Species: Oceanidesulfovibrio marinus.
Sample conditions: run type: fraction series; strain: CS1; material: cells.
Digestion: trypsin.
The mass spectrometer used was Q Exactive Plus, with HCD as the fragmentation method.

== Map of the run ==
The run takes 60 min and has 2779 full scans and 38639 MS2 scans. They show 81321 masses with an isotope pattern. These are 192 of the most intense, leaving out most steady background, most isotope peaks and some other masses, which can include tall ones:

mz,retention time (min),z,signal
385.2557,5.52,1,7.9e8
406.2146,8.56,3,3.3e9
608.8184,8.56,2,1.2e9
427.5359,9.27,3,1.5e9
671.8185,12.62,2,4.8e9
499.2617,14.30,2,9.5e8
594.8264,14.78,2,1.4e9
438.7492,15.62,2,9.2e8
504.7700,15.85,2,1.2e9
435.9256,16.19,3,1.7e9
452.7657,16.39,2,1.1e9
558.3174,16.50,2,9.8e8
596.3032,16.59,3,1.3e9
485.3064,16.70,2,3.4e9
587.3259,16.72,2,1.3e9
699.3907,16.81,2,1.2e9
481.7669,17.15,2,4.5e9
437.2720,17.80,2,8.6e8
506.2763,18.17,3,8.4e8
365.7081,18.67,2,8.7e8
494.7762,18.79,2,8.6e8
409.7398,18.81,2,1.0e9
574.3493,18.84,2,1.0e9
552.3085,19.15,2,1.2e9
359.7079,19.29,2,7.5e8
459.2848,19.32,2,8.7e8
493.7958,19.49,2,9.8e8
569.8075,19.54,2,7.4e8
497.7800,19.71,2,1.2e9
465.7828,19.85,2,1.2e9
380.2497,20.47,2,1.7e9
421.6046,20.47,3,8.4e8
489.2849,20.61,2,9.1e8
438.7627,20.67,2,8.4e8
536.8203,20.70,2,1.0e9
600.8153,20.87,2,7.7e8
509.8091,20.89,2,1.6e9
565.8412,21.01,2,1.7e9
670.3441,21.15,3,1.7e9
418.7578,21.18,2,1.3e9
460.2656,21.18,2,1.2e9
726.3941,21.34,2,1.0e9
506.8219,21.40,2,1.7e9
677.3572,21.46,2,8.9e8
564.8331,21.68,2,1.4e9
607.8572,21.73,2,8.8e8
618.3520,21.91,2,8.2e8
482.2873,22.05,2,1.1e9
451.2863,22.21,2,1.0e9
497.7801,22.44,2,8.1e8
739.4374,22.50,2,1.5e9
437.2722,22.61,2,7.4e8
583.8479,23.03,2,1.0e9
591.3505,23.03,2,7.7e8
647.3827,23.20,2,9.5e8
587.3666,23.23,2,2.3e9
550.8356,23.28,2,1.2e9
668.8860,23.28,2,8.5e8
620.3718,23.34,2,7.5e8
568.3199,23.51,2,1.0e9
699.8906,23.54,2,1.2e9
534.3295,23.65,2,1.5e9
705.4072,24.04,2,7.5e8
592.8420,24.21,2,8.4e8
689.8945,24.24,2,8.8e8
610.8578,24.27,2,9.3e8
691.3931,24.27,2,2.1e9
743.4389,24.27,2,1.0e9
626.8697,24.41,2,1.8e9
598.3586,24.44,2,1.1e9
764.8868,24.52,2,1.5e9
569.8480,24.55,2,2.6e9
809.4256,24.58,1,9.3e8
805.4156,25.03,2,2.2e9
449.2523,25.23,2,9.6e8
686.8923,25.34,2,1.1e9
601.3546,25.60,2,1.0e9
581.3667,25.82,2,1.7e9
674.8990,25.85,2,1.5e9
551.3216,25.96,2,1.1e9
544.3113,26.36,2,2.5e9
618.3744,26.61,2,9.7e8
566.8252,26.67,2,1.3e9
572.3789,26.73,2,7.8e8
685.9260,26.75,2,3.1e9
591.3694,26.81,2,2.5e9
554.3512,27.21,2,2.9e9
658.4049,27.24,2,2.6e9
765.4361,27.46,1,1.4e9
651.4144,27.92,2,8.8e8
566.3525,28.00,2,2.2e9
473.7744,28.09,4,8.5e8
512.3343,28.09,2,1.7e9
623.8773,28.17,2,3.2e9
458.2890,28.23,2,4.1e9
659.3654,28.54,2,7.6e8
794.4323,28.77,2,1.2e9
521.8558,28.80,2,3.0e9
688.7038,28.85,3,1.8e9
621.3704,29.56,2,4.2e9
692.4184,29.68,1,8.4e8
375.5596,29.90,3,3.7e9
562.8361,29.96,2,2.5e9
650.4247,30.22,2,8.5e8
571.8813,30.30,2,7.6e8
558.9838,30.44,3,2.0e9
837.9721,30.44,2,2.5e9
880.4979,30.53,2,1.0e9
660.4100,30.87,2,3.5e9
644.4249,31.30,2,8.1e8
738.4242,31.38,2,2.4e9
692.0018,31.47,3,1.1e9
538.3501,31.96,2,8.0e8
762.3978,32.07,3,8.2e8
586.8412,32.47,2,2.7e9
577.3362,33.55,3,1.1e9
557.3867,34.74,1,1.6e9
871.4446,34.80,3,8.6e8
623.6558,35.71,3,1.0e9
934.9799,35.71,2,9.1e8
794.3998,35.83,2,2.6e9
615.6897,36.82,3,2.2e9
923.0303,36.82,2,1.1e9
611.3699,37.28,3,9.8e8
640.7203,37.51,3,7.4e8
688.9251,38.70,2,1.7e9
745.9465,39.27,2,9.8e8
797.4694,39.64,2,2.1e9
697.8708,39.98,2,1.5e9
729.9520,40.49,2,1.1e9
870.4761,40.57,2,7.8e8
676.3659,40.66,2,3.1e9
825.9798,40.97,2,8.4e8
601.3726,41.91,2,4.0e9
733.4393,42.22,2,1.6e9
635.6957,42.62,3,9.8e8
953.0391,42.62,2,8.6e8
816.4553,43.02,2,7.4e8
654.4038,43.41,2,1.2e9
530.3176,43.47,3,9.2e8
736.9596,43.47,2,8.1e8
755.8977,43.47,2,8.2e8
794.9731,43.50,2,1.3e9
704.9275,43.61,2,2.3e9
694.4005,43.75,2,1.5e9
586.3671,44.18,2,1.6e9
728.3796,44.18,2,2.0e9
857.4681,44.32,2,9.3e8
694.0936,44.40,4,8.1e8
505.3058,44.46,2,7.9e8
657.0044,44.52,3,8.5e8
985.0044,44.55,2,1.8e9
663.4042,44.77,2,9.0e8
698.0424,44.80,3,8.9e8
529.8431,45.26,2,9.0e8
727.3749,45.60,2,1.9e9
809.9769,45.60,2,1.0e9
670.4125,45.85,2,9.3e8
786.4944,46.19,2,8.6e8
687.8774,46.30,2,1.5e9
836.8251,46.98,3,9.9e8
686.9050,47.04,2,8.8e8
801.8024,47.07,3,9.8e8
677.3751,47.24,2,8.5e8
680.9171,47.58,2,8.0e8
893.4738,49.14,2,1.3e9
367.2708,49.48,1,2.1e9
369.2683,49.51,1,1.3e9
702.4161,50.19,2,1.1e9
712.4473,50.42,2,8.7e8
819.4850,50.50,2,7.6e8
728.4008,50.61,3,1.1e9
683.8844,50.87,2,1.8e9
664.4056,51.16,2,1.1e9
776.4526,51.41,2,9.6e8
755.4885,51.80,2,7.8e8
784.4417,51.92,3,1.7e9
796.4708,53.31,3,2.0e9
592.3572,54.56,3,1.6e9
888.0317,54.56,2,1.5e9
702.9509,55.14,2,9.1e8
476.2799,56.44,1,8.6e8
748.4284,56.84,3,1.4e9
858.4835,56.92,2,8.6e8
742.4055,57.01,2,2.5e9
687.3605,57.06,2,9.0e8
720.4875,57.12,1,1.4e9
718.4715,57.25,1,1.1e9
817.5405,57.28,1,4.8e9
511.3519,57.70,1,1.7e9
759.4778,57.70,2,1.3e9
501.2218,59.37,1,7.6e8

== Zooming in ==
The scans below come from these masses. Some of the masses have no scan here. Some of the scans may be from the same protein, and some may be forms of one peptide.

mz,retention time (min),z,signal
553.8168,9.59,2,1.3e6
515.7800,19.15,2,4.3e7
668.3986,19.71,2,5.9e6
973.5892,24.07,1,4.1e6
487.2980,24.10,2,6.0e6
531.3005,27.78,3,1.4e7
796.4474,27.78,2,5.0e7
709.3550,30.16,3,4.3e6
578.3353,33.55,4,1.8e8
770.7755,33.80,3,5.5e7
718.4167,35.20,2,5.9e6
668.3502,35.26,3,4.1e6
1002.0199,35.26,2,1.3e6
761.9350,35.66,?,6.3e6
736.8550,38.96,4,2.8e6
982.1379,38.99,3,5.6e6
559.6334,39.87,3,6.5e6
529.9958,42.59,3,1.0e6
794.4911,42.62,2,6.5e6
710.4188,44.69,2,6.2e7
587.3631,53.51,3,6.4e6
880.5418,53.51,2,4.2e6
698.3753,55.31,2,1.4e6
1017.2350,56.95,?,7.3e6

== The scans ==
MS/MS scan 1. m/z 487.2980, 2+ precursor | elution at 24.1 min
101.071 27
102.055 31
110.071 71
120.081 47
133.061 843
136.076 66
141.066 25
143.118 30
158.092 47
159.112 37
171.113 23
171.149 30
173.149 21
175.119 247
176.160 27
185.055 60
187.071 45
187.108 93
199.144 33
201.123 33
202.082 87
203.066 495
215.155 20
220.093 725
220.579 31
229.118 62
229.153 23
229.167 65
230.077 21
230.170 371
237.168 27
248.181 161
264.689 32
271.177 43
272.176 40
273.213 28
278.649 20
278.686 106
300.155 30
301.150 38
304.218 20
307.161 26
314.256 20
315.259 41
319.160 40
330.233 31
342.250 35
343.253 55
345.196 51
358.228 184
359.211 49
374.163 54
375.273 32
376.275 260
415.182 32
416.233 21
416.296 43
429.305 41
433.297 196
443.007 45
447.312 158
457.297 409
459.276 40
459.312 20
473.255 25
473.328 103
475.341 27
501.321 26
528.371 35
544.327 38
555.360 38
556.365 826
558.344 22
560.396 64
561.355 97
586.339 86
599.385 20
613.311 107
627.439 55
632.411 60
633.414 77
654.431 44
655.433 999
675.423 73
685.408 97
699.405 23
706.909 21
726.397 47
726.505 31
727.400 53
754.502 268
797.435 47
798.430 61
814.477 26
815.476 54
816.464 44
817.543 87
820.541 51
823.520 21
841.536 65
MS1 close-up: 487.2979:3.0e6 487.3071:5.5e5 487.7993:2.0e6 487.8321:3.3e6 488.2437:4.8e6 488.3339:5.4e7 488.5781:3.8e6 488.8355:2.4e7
Plausible peptides:
1) (tmt)-QVVVVSN, probability 0.98
Marked peaks: 101.071 is immonium Q, 133.061 is y1, 159.112 is internal-VS-CO, 171.149 is internal-VV-CO, 187.108 is internal-VS, 199.144 is internal-VV, 202.082 is y2-H2O, 203.066 is y2-NH3, 220.093 is y2, 230.170 is whole tag, 301.150 is y3-H2O, 319.160 is y3, 330.233 is a1, 358.228 is b1, 429.305 is a2, 457.297 is b2, 528.371 is a3, 556.365 is b3, 627.439 is a4, 655.433 is b4, 726.505 is a5, 754.502 is b5, 823.520 is b6-H2O, 841.536 is b6

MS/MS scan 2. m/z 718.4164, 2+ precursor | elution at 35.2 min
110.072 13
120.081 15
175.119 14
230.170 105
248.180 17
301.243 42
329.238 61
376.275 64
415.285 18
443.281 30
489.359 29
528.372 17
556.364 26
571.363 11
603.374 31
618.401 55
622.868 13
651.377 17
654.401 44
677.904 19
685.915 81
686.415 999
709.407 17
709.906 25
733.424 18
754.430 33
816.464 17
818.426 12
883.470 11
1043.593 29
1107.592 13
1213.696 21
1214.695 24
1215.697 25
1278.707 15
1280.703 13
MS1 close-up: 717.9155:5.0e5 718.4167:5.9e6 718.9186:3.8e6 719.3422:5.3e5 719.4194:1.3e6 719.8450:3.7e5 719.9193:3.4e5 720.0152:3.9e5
Plausible peptides:
1) (tmt)-VNLM(ox)DELK(tmt), probability 0.99
Marked peaks: 230.170 is whole tag, 301.243 is a1, 329.238 is b1, 376.275 is y1, 415.285 is a2, 443.281 is b2, 489.359 is y2, 528.372 is a3, 556.364 is b3, 618.401 is y3, 686.415 is precursor-CH4SO++, 709.407 is precursor-H2O++, 709.906 is precursor-NH3++, 733.424 is y4, 754.430 is b5-CH4SO, 816.464 is y5-CH4SO, 818.426 is b5, 883.470 is b6-CH4SO, 1043.593 is y7-CH4SO, 1107.592 is y7

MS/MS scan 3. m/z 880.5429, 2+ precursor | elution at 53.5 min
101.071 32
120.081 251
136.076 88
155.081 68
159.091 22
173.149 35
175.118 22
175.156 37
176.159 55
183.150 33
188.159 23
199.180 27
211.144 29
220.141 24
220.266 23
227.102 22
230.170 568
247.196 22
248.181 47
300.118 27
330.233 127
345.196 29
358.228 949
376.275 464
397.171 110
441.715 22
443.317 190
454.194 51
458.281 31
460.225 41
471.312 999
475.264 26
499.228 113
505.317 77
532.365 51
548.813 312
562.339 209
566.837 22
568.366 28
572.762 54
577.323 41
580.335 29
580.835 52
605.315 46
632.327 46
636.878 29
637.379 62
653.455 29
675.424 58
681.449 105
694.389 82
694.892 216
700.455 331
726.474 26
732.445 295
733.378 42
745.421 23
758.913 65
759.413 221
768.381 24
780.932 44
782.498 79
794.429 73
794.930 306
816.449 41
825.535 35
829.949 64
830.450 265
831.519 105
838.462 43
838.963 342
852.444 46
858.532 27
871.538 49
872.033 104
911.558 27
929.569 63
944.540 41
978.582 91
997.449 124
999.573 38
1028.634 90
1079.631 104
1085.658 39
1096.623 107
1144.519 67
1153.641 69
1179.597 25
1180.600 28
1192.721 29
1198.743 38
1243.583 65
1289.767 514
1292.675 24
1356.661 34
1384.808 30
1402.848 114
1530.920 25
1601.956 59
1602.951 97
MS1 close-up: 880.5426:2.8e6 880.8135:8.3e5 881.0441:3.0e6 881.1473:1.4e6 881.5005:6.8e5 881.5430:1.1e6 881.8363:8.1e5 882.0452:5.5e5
Plausible peptides:
1) (tmt)-QLPITFVGLGEK(tmt), probability 0.99
Marked peaks: 101.071 is immonium Q, 120.081 is immonium F, 183.150 is internal-LP-CO, 211.144 is internal-LP, 230.170 is whole tag, 330.233 is a1, 358.228 is b1, 376.275 is y1, 443.317 is a2, 471.312 is b2, 505.317 is y2, 562.339 is y3, 568.366 is b3, 636.878 is y10-NH3++, 653.455 is a4, 675.424 is y4, 681.449 is b4, 732.445 is y5, 782.498 is b5, 831.519 is y6, 871.538 is precursor-H2O++, 872.033 is precursor-NH3++, 911.558 is b6-H2O, 929.569 is b6, 978.582 is y7, 1028.634 is b7, 1079.631 is y8, 1085.658 is b8, 1192.721 is y9, 1198.743 is b9, 1289.767 is y10, 1384.808 is b11, 1402.848 is y11

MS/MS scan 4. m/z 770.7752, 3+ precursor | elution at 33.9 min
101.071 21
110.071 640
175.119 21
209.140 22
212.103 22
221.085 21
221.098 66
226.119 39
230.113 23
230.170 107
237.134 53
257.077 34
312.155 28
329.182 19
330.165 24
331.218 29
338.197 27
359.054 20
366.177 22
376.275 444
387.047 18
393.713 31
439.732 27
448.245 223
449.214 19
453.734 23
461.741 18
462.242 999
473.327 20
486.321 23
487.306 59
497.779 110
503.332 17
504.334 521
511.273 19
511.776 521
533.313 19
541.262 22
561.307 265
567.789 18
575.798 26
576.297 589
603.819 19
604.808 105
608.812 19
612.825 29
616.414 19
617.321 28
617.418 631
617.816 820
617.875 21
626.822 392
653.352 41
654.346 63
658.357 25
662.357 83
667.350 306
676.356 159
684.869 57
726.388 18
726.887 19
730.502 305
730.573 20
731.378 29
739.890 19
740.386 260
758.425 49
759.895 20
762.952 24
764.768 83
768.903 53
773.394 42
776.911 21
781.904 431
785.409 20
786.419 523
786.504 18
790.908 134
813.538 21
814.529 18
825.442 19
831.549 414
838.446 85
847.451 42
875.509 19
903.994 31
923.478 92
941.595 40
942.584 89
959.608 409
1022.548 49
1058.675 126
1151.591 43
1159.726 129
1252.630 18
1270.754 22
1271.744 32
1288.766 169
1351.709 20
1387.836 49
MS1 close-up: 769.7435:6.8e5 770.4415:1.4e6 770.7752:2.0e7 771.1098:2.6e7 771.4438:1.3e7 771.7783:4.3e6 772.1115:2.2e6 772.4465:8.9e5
Plausible peptides:
1) (tmt)-TTEPQHVETVQTILQK(tmt), probability 0.99
Marked peaks: 101.071 is immonium Q, 110.071 is immonium H, 209.140 is internal-HV-CO, 212.103 is internal-QT-H2O, 226.119 is internal-PQ, 230.113 is internal-QT, 230.170 is whole tag, 237.134 is internal-HV, 312.155 is internal-VET-H2O, 329.182 is internal-TVQ, 330.165 is internal-VET, 331.218 is b1, 366.177 is internal-HVE, 376.275 is y1, 453.734 is b6-NH3++, 462.242 is b6++, 486.321 is y2-H2O, 487.306 is y2-NH3, 504.334 is y2, 511.776 is b7++, 533.313 is a3, 561.307 is b3, 567.789 is b8-NH3++, 576.297 is b8++, 617.418 is y3, 617.816 is b9-H2O++, 626.822 is b9++, 658.357 is b4, 667.350 is b10-H2O++, 676.356 is b10++, 730.502 is y4, 731.378 is b11-H2O++, 740.386 is b11++, 758.425 is a5, 762.952 is y11++, 764.768 is precursor-H2O+++, 781.904 is b12-H2O++, 786.419 is b5, 790.908 is b12++, 813.538 is y5-H2O, 814.529 is y5-NH3, 831.549 is y5, 838.446 is b13-H2O++, 847.451 is b13++, 875.509 is y13++, 903.994 is b14++, 923.478 is b6, 941.595 is y6-H2O, 942.584 is y6-NH3, 959.608 is y6, 1022.548 is b7, 1058.675 is y7, 1151.591 is b8, 1159.726 is y8, 1252.630 is b9, 1270.754 is y9-H2O, 1271.744 is y9-NH3, 1288.766 is y9, 1351.709 is b10, 1387.836 is y10

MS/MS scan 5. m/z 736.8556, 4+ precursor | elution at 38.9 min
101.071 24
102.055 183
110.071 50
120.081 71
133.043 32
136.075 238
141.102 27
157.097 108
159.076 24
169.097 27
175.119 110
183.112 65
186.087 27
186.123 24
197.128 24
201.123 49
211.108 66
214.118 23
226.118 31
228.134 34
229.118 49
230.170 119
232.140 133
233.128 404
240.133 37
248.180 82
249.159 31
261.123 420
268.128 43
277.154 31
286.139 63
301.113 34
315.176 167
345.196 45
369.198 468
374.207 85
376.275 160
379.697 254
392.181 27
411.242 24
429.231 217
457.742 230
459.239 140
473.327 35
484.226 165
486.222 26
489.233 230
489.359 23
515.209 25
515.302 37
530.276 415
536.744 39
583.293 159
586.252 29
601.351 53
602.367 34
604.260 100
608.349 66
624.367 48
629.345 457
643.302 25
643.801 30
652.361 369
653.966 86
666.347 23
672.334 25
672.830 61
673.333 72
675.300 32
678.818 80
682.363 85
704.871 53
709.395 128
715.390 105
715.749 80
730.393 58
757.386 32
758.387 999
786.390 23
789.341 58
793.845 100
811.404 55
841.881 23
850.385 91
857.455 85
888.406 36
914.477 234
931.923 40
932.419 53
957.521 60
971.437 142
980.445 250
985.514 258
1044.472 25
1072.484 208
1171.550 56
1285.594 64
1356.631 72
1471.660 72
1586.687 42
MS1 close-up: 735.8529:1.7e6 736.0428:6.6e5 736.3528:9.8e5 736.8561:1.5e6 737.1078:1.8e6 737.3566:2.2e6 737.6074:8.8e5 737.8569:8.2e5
Plausible peptides:
1) (tmt)-GGDAVEVGAPYLDN(deam)ANVTC(cam)EVVDHGR, probability 0.99
Marked peaks: 102.055 is immonium E, 110.071 is immonium H, 133.043 is immonium C(cam), 136.075 is immonium Y, 141.102 is internal-AP-CO, 157.097 is internal-VG, 169.097 is internal-AP, 175.119 is y1, 183.112 is internal-VT-H2O, 186.087 is internal-AN, 186.123 is internal-NV-CO, 201.123 is internal-VT, 211.108 is internal-VE-H2O, 214.118 is internal-NV, 226.118 is internal-GAP, 228.134 is internal-VGA, 229.118 is internal-VE, 230.170 is whole tag, 232.140 is y2, 233.128 is internal-PY-CO, 249.159 is internal-YL-CO, 261.123 is internal-PY, 277.154 is internal-YL, 286.139 is internal-DAV, 301.113 is internal-N(deam)AN, 369.198 is y3, 374.207 is internal-PYL, 392.181 is internal-YLD, 459.239 is b3, 484.226 is y4, 486.222 is y8++, 489.233 is internal-PYLD, 530.276 is b4, 536.744 is y9++, 583.293 is y5, 601.351 is a5, 604.260 is internal-PYLDN(deam), 629.345 is b5, 643.302 is y11++, 643.801 is y11++ M+1, 653.966 is y17+++, 675.300 is internal-PYLDN(deam)A, 678.818 is y12++, 682.363 is y6, 730.393 is a6, 758.387 is b6, 793.845 is y14++, 811.404 is y7, 841.881 is y15-NH3++, 850.385 is y15++, 857.455 is b7, 914.477 is b8, 931.923 is y16++, 932.419 is y16++ M+1, 957.521 is a9, 971.437 is y8, 980.445 is y17++, 985.514 is b9, 1044.472 is y19++, 1072.484 is y9, 1171.550 is y10, 1285.594 is y11, 1356.631 is y12, 1471.660 is y13, 1586.687 is y14

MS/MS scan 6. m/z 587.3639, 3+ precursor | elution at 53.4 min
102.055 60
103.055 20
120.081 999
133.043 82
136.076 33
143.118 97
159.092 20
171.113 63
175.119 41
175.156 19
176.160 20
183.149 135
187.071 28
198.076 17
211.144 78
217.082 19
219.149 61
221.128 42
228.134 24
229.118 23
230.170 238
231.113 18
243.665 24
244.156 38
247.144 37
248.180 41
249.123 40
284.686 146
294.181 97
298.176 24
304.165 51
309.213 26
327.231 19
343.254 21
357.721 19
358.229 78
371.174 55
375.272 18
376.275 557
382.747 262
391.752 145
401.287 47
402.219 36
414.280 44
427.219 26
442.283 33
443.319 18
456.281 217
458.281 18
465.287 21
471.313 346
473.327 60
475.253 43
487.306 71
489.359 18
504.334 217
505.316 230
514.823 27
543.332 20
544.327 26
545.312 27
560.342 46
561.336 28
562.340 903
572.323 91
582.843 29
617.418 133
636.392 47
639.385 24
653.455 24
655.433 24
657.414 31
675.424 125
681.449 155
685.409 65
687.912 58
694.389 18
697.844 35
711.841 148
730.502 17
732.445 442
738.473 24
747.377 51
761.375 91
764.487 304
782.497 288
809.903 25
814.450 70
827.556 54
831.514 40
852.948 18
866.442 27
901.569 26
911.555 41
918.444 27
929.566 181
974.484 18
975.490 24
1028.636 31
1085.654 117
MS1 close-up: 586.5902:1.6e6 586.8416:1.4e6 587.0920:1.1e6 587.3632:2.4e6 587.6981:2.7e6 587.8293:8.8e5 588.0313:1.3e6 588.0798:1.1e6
Same neutral mass as scan 3, in a different charge state and at about the same time. Recurring here: that scan's b7, b8, y1, y2, y3, y4, y5 and y6.
Plausible peptides:
1) (tmt)-QLPITFVGLGEK(tmt), probability 0.99
Marked peaks: 102.055 is immonium E, 120.081 is immonium F, 143.118 is internal-GL-CO, 171.113 is internal-GL, 183.149 is internal-LP-CO, 187.071 is internal-GE, 211.144 is internal-LP, 219.149 is internal-FV-CO, 221.128 is internal-TF-CO, 228.134 is internal-GLG, 230.170 is whole tag, 231.113 is internal-TF-H2O, 244.156 is y2-H2O++, 247.144 is internal-FV, 249.123 is internal-TF, 304.165 is internal-FVG, 357.721 is y5-H2O++, 358.229 is b1, 376.275 is y1, 443.319 is a2, 471.313 is b2, 487.306 is y2-H2O, 505.316 is y2, 544.327 is y3-H2O, 545.312 is y3-NH3, 562.340 is y3, 653.455 is a4, 657.414 is y4-H2O, 675.424 is y4, 681.449 is b4, 732.445 is y5, 764.487 is b5-H2O, 782.497 is b5, 831.514 is y6, 901.569 is a6, 911.555 is b6-H2O, 929.566 is b6, 1028.636 is b7, 1085.654 is b8

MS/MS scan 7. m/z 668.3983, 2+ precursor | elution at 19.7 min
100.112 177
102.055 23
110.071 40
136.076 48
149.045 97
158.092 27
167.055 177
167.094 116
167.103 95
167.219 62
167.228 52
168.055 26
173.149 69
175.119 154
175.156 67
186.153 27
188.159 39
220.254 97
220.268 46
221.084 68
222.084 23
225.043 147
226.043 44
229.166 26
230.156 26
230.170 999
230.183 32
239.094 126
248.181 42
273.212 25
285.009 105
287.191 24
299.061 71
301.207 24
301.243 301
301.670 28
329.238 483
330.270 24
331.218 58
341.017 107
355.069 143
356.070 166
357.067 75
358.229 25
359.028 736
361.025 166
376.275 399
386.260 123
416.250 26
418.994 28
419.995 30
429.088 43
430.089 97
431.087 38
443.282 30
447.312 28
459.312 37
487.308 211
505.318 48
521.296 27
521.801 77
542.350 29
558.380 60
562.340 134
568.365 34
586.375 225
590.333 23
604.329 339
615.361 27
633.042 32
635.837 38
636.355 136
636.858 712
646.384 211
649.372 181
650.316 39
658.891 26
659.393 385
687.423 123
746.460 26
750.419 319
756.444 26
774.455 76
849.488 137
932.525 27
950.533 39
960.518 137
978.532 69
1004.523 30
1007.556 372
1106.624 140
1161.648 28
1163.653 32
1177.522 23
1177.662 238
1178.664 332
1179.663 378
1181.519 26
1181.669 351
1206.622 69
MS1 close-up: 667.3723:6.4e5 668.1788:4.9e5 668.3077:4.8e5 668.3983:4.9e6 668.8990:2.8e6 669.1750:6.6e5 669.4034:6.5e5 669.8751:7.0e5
Plausible peptides:
1) (tmt)-VGTVTSGEK(tmt), probability 0.99
Marked peaks: 102.055 is immonium E, 230.170 is whole tag, 301.243 is a1, 329.238 is b1, 376.275 is y1, 386.260 is b2, 459.312 is a3, 487.308 is b3, 505.318 is y2, 558.380 is a4, 562.340 is y3, 568.365 is b4-H2O, 586.375 is b4, 649.372 is y4, 659.393 is precursor-H2O++, 687.423 is b5, 746.460 is a6, 750.419 is y5, 756.444 is b6-H2O, 774.455 is b6, 849.488 is y6, 932.525 is y7-H2O, 950.533 is y7, 960.518 is b8, 1007.556 is y8

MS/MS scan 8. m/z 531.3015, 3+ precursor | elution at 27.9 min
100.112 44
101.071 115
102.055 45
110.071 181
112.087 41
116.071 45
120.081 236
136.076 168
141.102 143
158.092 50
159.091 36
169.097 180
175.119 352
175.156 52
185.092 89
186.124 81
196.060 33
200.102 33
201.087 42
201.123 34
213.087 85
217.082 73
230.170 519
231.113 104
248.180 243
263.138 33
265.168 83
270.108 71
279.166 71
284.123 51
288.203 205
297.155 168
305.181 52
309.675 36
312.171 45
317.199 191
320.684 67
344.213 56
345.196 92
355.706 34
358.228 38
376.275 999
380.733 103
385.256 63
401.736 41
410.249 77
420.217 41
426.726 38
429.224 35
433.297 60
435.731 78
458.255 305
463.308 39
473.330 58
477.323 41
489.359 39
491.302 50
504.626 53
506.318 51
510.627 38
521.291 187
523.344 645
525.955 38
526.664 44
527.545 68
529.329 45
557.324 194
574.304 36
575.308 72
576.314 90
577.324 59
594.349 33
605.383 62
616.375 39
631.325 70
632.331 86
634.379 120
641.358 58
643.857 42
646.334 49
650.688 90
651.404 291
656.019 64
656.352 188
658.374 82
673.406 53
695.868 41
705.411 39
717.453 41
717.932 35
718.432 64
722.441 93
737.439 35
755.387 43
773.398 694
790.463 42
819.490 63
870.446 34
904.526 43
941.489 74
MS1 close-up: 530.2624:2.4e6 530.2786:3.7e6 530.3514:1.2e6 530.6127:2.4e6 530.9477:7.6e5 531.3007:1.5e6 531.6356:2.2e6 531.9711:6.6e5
Plausible peptides:
1) (tmt)-NNVTDPAQFK(tmt), probability 0.99
Marked peaks: 101.071 is immonium Q, 120.081 is immonium F, 230.170 is whole tag, 284.123 is internal-DPA, 297.155 is internal-PAQ, 344.213 is b1, 376.275 is y1, 401.736 is y5-NH3++, 410.249 is y5++, 458.255 is b2, 506.318 is y2-NH3, 523.344 is y2, 529.329 is a3, 557.324 is b3, 634.379 is y3-NH3, 651.404 is y3, 658.374 is b4, 705.411 is y4-NH3, 722.441 is y4, 755.387 is b5-H2O, 773.398 is b5, 819.490 is y5, 870.446 is b6, 941.489 is b7

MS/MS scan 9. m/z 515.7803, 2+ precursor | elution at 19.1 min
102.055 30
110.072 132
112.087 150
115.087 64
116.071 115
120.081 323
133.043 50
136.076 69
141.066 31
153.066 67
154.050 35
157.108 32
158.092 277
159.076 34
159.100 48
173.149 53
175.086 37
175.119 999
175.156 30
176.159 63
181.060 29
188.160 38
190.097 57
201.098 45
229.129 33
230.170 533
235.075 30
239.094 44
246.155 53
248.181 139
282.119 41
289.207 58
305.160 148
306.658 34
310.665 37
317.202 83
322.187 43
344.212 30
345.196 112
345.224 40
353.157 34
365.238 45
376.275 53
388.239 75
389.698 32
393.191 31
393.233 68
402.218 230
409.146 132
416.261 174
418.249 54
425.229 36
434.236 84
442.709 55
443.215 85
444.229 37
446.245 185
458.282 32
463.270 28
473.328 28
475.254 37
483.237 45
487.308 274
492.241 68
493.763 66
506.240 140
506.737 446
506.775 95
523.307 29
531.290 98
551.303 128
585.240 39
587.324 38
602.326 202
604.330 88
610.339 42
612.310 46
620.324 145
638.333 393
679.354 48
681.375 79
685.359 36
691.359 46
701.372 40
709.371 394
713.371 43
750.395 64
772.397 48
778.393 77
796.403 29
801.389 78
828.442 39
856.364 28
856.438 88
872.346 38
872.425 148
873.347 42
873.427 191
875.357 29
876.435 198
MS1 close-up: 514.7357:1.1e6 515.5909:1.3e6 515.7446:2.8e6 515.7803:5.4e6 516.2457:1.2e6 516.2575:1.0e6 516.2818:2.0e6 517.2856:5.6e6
Plausible peptides:
1) (tmt)-YGTSAFR, probability 0.98
Marked peaks: 112.087 is immonium R-NH3, 120.081 is immonium F, 136.076 is immonium Y, 157.108 is y1-H2O, 158.092 is y1-NH3, 175.119 is y1, 230.170 is whole tag, 305.160 is y2-NH3, 310.665 is y6-H2O++, 322.187 is y2, 365.238 is a1, 393.233 is b1, 506.775 is precursor-H2O++, 523.307 is a3, 551.303 is b3, 610.339 is a4, 620.324 is b4-H2O, 638.333 is b4, 681.375 is a5, 691.359 is b5-H2O, 709.371 is b5, 828.442 is a6, 856.438 is b6
Further peaks fit a co-eluting peptide: (tmt)-ASYSASM(ox)ADAVAR (3+, m/z 515.59): 246.155 is y2, 345.224 is y3, 388.239 is b2, 416.261 is y4, 531.290 is y5, 602.326 is y6, 796.403 is b6

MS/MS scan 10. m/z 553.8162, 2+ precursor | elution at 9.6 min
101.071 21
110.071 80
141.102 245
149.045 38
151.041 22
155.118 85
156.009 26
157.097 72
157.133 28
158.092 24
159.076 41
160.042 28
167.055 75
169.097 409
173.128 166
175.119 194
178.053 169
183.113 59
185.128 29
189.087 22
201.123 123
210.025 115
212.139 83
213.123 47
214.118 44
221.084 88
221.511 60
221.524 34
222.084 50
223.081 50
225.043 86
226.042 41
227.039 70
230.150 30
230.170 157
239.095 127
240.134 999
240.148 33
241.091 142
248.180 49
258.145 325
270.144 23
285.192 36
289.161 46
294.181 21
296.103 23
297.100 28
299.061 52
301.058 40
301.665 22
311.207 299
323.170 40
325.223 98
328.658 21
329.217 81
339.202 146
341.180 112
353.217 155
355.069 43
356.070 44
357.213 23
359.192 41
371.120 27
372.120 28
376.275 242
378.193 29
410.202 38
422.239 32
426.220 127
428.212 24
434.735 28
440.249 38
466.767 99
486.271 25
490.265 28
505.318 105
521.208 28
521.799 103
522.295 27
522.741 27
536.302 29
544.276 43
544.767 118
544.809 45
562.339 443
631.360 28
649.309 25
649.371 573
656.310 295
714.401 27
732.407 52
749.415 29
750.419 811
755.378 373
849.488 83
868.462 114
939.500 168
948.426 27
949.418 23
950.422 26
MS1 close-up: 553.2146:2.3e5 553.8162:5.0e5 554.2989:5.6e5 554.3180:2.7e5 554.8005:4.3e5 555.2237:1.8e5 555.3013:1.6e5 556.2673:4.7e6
Against scan 7, this peptide measures about 229.16 Da lighter. The peaks in common include that scan's y1, y2, y3, y4, y5 and y6. Shifted by that mass: scan 7's b2 to 157.097, b3 to 258.145, b4 to 357.213.
Plausible peptides:
1) VGTVTSGEK(tmt), probability 0.99
Marked peaks: 157.097 is b2, 230.150 is a3, 230.170 is whole tag, 240.134 is b3-H2O, 258.145 is b3, 329.217 is a4, 339.202 is b4-H2O, 357.213 is b4, 359.192 is internal-GTVT, 376.275 is y1, 440.249 is b5-H2O, 466.767 is y7-H2O++, 505.318 is y2, 544.809 is precursor-H2O++, 562.339 is y3, 631.360 is y4-H2O, 649.371 is y4, 732.407 is y5-H2O, 750.419 is y5, 849.488 is y6

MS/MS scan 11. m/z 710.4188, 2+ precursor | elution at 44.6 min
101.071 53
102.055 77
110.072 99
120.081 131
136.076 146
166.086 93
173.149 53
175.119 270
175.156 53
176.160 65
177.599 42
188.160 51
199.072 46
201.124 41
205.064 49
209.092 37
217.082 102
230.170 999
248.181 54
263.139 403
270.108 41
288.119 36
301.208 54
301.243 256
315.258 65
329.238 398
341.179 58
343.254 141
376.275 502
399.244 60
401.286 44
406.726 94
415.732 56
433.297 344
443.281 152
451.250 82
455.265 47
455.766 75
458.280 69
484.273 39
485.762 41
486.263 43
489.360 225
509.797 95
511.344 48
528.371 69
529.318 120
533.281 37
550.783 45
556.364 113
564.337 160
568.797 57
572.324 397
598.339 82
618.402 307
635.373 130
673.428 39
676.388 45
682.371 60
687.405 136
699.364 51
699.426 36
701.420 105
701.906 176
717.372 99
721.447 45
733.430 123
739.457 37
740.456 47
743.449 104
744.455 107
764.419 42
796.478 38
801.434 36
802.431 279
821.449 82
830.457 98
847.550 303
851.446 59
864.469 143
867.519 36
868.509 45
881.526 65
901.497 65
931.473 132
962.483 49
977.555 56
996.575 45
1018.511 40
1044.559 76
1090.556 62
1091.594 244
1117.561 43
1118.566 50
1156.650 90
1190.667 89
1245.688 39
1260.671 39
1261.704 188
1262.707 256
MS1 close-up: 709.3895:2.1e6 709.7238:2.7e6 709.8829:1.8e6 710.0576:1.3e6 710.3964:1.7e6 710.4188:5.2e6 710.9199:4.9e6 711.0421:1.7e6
Against scan 2, the neutral mass is about 16.00 Da lighter. Recurring here: scan 2's b1, b2, b3, y1, y2, y3 and y4. Moved by the same mass: that scan's b5 to 802.431, y7 to 1091.594.
Plausible peptides:
1) (tmt)-VNLMDELK(tmt), probability 0.99
Marked peaks: 102.055 is immonium E, 230.170 is whole tag, 301.243 is a1, 329.238 is b1, 376.275 is y1, 443.281 is b2, 489.360 is y2, 528.371 is a3, 556.364 is b3, 618.402 is y3, 687.405 is b4, 701.906 is precursor-NH3++, 733.430 is y4, 802.431 is b5, 864.469 is y5, 931.473 is b6, 977.555 is y6, 1044.559 is b7, 1091.594 is y7

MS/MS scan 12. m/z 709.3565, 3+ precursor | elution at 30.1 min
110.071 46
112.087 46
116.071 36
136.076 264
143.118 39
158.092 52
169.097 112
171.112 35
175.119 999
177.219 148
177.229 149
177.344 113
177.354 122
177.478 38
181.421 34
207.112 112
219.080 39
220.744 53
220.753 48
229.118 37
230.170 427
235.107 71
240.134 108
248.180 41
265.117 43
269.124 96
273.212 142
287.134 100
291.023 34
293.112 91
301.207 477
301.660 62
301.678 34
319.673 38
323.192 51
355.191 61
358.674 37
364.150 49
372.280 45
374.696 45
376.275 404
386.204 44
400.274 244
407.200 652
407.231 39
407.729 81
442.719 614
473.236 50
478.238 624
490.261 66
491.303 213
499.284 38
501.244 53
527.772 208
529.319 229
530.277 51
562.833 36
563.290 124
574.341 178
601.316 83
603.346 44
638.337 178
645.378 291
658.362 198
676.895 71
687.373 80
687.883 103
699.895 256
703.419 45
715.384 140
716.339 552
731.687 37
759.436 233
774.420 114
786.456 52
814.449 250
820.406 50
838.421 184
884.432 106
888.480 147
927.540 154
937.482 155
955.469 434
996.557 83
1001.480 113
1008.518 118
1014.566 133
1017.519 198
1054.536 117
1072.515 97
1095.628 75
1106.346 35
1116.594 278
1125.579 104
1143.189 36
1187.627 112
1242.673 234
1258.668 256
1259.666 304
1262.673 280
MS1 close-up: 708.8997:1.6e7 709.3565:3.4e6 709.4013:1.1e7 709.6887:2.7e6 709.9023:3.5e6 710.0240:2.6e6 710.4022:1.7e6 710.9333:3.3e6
Plausible peptides:
1) (tmt)-GQDADPAAVAYEAM(ox)DK(tmt), probability 0.99
Marked peaks: 136.076 is immonium Y, 230.170 is whole tag, 240.134 is internal-PAA, 319.673 is y3++, 323.192 is y4-CH4SO++, 355.191 is y4++, 364.150 is internal-AYE, 376.275 is y1, 491.303 is y2, 501.244 is y6++, 530.277 is b3, 574.341 is y3-CH4SO, 601.316 is b4, 638.337 is y3, 645.378 is y4-CH4SO, 716.339 is b5, 774.420 is y5-CH4SO, 820.406 is y5-H2O, 838.421 is y5, 884.432 is b7, 937.482 is y6-CH4SO, 955.469 is b8, 1001.480 is y6, 1008.518 is y7-CH4SO, 1054.536 is b9, 1072.515 is y7, 1125.579 is b10

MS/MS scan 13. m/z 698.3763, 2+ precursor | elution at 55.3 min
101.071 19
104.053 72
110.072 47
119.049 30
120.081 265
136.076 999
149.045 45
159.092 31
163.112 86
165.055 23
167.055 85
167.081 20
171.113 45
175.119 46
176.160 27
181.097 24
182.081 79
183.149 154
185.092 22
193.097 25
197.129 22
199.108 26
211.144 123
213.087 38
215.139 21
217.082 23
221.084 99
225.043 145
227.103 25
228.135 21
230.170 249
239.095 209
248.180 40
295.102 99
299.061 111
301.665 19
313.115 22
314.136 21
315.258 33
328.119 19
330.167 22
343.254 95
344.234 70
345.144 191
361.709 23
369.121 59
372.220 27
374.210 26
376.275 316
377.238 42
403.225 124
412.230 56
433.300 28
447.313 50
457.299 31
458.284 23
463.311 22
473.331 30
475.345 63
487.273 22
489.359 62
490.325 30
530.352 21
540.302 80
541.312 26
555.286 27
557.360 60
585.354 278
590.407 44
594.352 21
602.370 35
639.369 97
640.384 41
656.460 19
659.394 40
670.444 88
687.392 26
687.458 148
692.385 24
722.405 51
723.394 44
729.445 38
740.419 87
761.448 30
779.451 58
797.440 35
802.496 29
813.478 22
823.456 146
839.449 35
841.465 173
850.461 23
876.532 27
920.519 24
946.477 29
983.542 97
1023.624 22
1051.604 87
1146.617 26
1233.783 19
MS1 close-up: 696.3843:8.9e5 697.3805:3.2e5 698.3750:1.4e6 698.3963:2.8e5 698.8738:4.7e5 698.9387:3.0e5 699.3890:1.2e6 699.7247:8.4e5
Plausible peptides:
1) (tmt)-FYVTTPIYY, probability 0.99
Marked peaks: 120.081 is immonium F, 136.076 is immonium Y, 182.081 is y1, 230.170 is whole tag, 345.144 is y2, 374.210 is internal-PIY, 377.238 is b1, 540.302 is b2, 555.286 is y4, 639.369 is b3, 722.405 is b4-H2O, 740.419 is b4, 823.456 is b5-H2O, 841.465 is b5, 1051.604 is b7

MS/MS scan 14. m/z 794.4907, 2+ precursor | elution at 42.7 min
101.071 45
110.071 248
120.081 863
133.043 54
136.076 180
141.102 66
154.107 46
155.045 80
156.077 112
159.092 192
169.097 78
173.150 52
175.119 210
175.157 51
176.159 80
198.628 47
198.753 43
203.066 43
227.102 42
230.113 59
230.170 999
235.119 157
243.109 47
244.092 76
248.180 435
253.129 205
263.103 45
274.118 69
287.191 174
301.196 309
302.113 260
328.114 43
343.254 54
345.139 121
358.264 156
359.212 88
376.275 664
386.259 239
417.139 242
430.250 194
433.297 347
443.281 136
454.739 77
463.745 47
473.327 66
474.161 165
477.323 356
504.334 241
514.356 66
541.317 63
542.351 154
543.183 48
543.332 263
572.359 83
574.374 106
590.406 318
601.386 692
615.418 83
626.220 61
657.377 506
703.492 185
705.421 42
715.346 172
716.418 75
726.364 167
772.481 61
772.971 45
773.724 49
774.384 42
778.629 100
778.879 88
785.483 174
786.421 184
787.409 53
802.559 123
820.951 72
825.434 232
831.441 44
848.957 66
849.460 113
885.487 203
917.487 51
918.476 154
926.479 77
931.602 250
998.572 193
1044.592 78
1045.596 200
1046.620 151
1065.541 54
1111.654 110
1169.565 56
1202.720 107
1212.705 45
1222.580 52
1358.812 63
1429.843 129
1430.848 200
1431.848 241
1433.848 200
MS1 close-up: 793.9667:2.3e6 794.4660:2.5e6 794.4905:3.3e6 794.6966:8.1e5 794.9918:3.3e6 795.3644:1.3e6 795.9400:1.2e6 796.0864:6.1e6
Plausible peptides:
1) (tmt)-GVGVDEVILTK(tmt), probability 0.99
Marked peaks: 230.170 is whole tag, 287.191 is b1, 358.264 is a2, 376.275 is y1, 386.259 is b2, 443.281 is b3, 477.323 is y2, 514.356 is a4, 542.351 is b4, 590.406 is y3, 657.377 is b5, 703.492 is y4, 785.483 is precursor-H2O++, 786.421 is b6, 802.559 is y5, 885.487 is b7, 931.602 is y6, 998.572 is b8, 1046.620 is y7, 1111.654 is b9, 1202.720 is y9, 1212.705 is b10

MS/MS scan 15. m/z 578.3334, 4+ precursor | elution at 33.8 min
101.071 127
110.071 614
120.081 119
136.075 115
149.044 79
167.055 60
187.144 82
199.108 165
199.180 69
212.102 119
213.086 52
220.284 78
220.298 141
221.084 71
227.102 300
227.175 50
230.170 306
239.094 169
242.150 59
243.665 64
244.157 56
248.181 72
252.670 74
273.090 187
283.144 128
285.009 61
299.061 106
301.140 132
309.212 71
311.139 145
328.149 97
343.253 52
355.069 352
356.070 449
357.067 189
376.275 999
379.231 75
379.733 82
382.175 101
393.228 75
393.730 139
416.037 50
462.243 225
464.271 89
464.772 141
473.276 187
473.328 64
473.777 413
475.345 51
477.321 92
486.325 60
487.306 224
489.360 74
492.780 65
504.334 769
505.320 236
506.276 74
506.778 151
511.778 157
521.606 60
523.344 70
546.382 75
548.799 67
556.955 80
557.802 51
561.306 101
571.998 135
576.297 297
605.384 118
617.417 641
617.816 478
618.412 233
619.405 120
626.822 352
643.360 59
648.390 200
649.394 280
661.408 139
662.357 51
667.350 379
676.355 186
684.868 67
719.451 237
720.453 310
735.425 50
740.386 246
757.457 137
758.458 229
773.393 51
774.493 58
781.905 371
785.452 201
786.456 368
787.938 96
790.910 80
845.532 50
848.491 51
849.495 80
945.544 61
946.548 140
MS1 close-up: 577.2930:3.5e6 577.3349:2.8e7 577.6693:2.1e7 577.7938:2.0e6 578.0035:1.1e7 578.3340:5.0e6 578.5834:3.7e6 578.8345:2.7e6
Same neutral mass as scan 4, in a different charge state and at about the same time. The peaks in common include scan 4's b8++, b9++, b10++, b11++, b12++, y1, y2 and y3.
Plausible peptides:
1) (tmt)-TTEPQHVETVQTILQK(tmt), probability 0.99
Marked peaks: 101.071 is immonium Q, 110.071 is immonium H, 230.170 is whole tag, 244.157 is y2-NH3++, 252.670 is y2++, 309.212 is y3++, 328.149 is internal-TEP, 376.275 is y1, 462.243 is b6++, 486.325 is y2-H2O, 487.306 is y2-NH3, 504.334 is y2, 511.778 is b7++, 561.306 is b3, 576.297 is b8++, 617.417 is y3, 617.816 is b9-H2O++, 626.822 is b9++, 667.350 is b10-H2O++, 676.355 is b10++, 740.386 is b11++, 781.905 is b12-H2O++, 790.910 is b12++
Further peaks fit a co-eluting peptide: (tmt)-LFTGHPETLEK(tmt) (3+, m/z 577.34): 505.320 is y2, 648.390 is b4, 719.451 is y4, 785.452 is b5, 848.491 is y5, 945.544 is y6

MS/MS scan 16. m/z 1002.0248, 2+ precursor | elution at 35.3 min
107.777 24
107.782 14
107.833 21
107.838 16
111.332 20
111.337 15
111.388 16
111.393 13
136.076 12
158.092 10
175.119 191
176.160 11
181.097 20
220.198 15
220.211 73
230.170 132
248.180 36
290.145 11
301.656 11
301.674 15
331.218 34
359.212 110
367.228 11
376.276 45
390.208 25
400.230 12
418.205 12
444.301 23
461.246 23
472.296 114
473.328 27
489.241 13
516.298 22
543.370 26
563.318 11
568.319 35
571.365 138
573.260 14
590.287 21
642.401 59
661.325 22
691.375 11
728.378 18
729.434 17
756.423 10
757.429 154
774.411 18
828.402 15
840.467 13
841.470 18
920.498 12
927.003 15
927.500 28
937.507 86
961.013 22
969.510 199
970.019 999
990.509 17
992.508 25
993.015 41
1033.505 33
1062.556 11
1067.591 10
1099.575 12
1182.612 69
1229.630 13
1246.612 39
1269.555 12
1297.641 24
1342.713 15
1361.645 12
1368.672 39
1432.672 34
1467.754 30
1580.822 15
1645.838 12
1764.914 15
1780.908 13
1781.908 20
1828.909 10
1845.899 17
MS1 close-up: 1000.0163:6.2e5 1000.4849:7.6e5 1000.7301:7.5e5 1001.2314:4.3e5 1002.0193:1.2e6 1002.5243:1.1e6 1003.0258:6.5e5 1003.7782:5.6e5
Plausible peptides:
1) (tmt)-ELVADM(ox)EPVLATAQDR, probability 0.99
Marked peaks: 158.092 is y1-NH3, 175.119 is y1, 230.170 is whole tag, 290.145 is y2, 331.218 is a1, 359.212 is b1, 418.205 is y3, 444.301 is a2, 472.296 is b2, 489.241 is y4, 543.370 is a3, 571.365 is b3, 573.260 is y5-NH3, 590.287 is y5, 642.401 is b4, 661.325 is y6, 729.434 is a5, 757.429 is b5, 774.411 is y7, 840.467 is b6-CH4SO, 969.510 is b7-CH4SO, 970.019 is precursor-CH4SO++, 993.015 is precursor-H2O++, 1033.505 is b7, 1099.575 is y10, 1182.612 is y11-CH4SO, 1229.630 is b9, 1246.612 is y11, 1297.641 is y12-CH4SO, 1342.713 is b10, 1361.645 is y12, 1368.672 is y13-CH4SO, 1432.672 is y13, 1580.822 is y15-CH4SO, 1764.914 is b15-CH4SO, 1828.909 is b15

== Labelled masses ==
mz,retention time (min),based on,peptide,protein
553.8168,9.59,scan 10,VGTVTSGEK(tmt),metG
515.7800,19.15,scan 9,(tmt)-YGTSAFR,metG
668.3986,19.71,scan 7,(tmt)-VGTVTSGEK(tmt),metG
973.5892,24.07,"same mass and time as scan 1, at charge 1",(tmt)-QVVVVSN,metG
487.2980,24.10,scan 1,(tmt)-QVVVVSN,metG
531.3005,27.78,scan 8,(tmt)-NNVTDPAQFK(tmt),ftsY
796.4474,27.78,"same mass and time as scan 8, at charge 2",(tmt)-NNVTDPAQFK(tmt),ftsY
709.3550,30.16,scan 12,(tmt)-GQDADPAAVAYEAM(ox)DK(tmt),ftsY
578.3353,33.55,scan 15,(tmt)-TTEPQHVETVQTILQK(tmt),metG
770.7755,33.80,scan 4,(tmt)-TTEPQHVETVQTILQK(tmt),metG
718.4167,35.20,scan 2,(tmt)-VNLM(ox)DELK(tmt),ftsY
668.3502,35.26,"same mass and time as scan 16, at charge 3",(tmt)-ELVADM(ox)EPVLATAQDR,Uncharacterized protein (A0A6P1ZIF1)
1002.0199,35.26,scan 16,(tmt)-ELVADM(ox)EPVLATAQDR,Uncharacterized protein (A0A6P1ZIF1)
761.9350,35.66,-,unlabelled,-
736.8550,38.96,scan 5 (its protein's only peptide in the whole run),(tmt)-GGDAVEVGAPYLDN(deam)ANVTC(cam)EVVDHGR,rplU (rests on one peptide)
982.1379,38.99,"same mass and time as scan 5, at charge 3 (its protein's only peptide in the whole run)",(tmt)-GGDAVEVGAPYLDN(deam)ANVTC(cam)EVVDHGR,rplU (rests on one peptide)
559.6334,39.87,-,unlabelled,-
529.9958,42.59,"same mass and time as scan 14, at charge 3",(tmt)-GVGVDEVILTK(tmt),ftsY
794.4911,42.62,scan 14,(tmt)-GVGVDEVILTK(tmt),ftsY
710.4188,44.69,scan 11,(tmt)-VNLMDELK(tmt),ftsY
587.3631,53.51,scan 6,(tmt)-QLPITFVGLGEK(tmt),ftsY
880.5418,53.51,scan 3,(tmt)-QLPITFVGLGEK(tmt),ftsY
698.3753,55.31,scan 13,(tmt)-FYVTTPIYY,metG
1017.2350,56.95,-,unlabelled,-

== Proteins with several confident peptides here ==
- Scans 1, 4, 7, 9, 10, 13 and 15: 5 peptides of Methionine--tRNA ligase (metG, A0ABX6NAD1). These scans cover residues 4-12, 94-109, 314-320, 560-568 and 607-613 of its 653 residues.
- Scans 2, 3, 6, 8, 11, 12 and 14: 5 peptides of Signal recognition particle receptor FtsY (ftsY, A0ABX6NIW8). These scans cover residues 256-265, 350-365, 386-393, 432-442 and 460-471 of its 489 residues.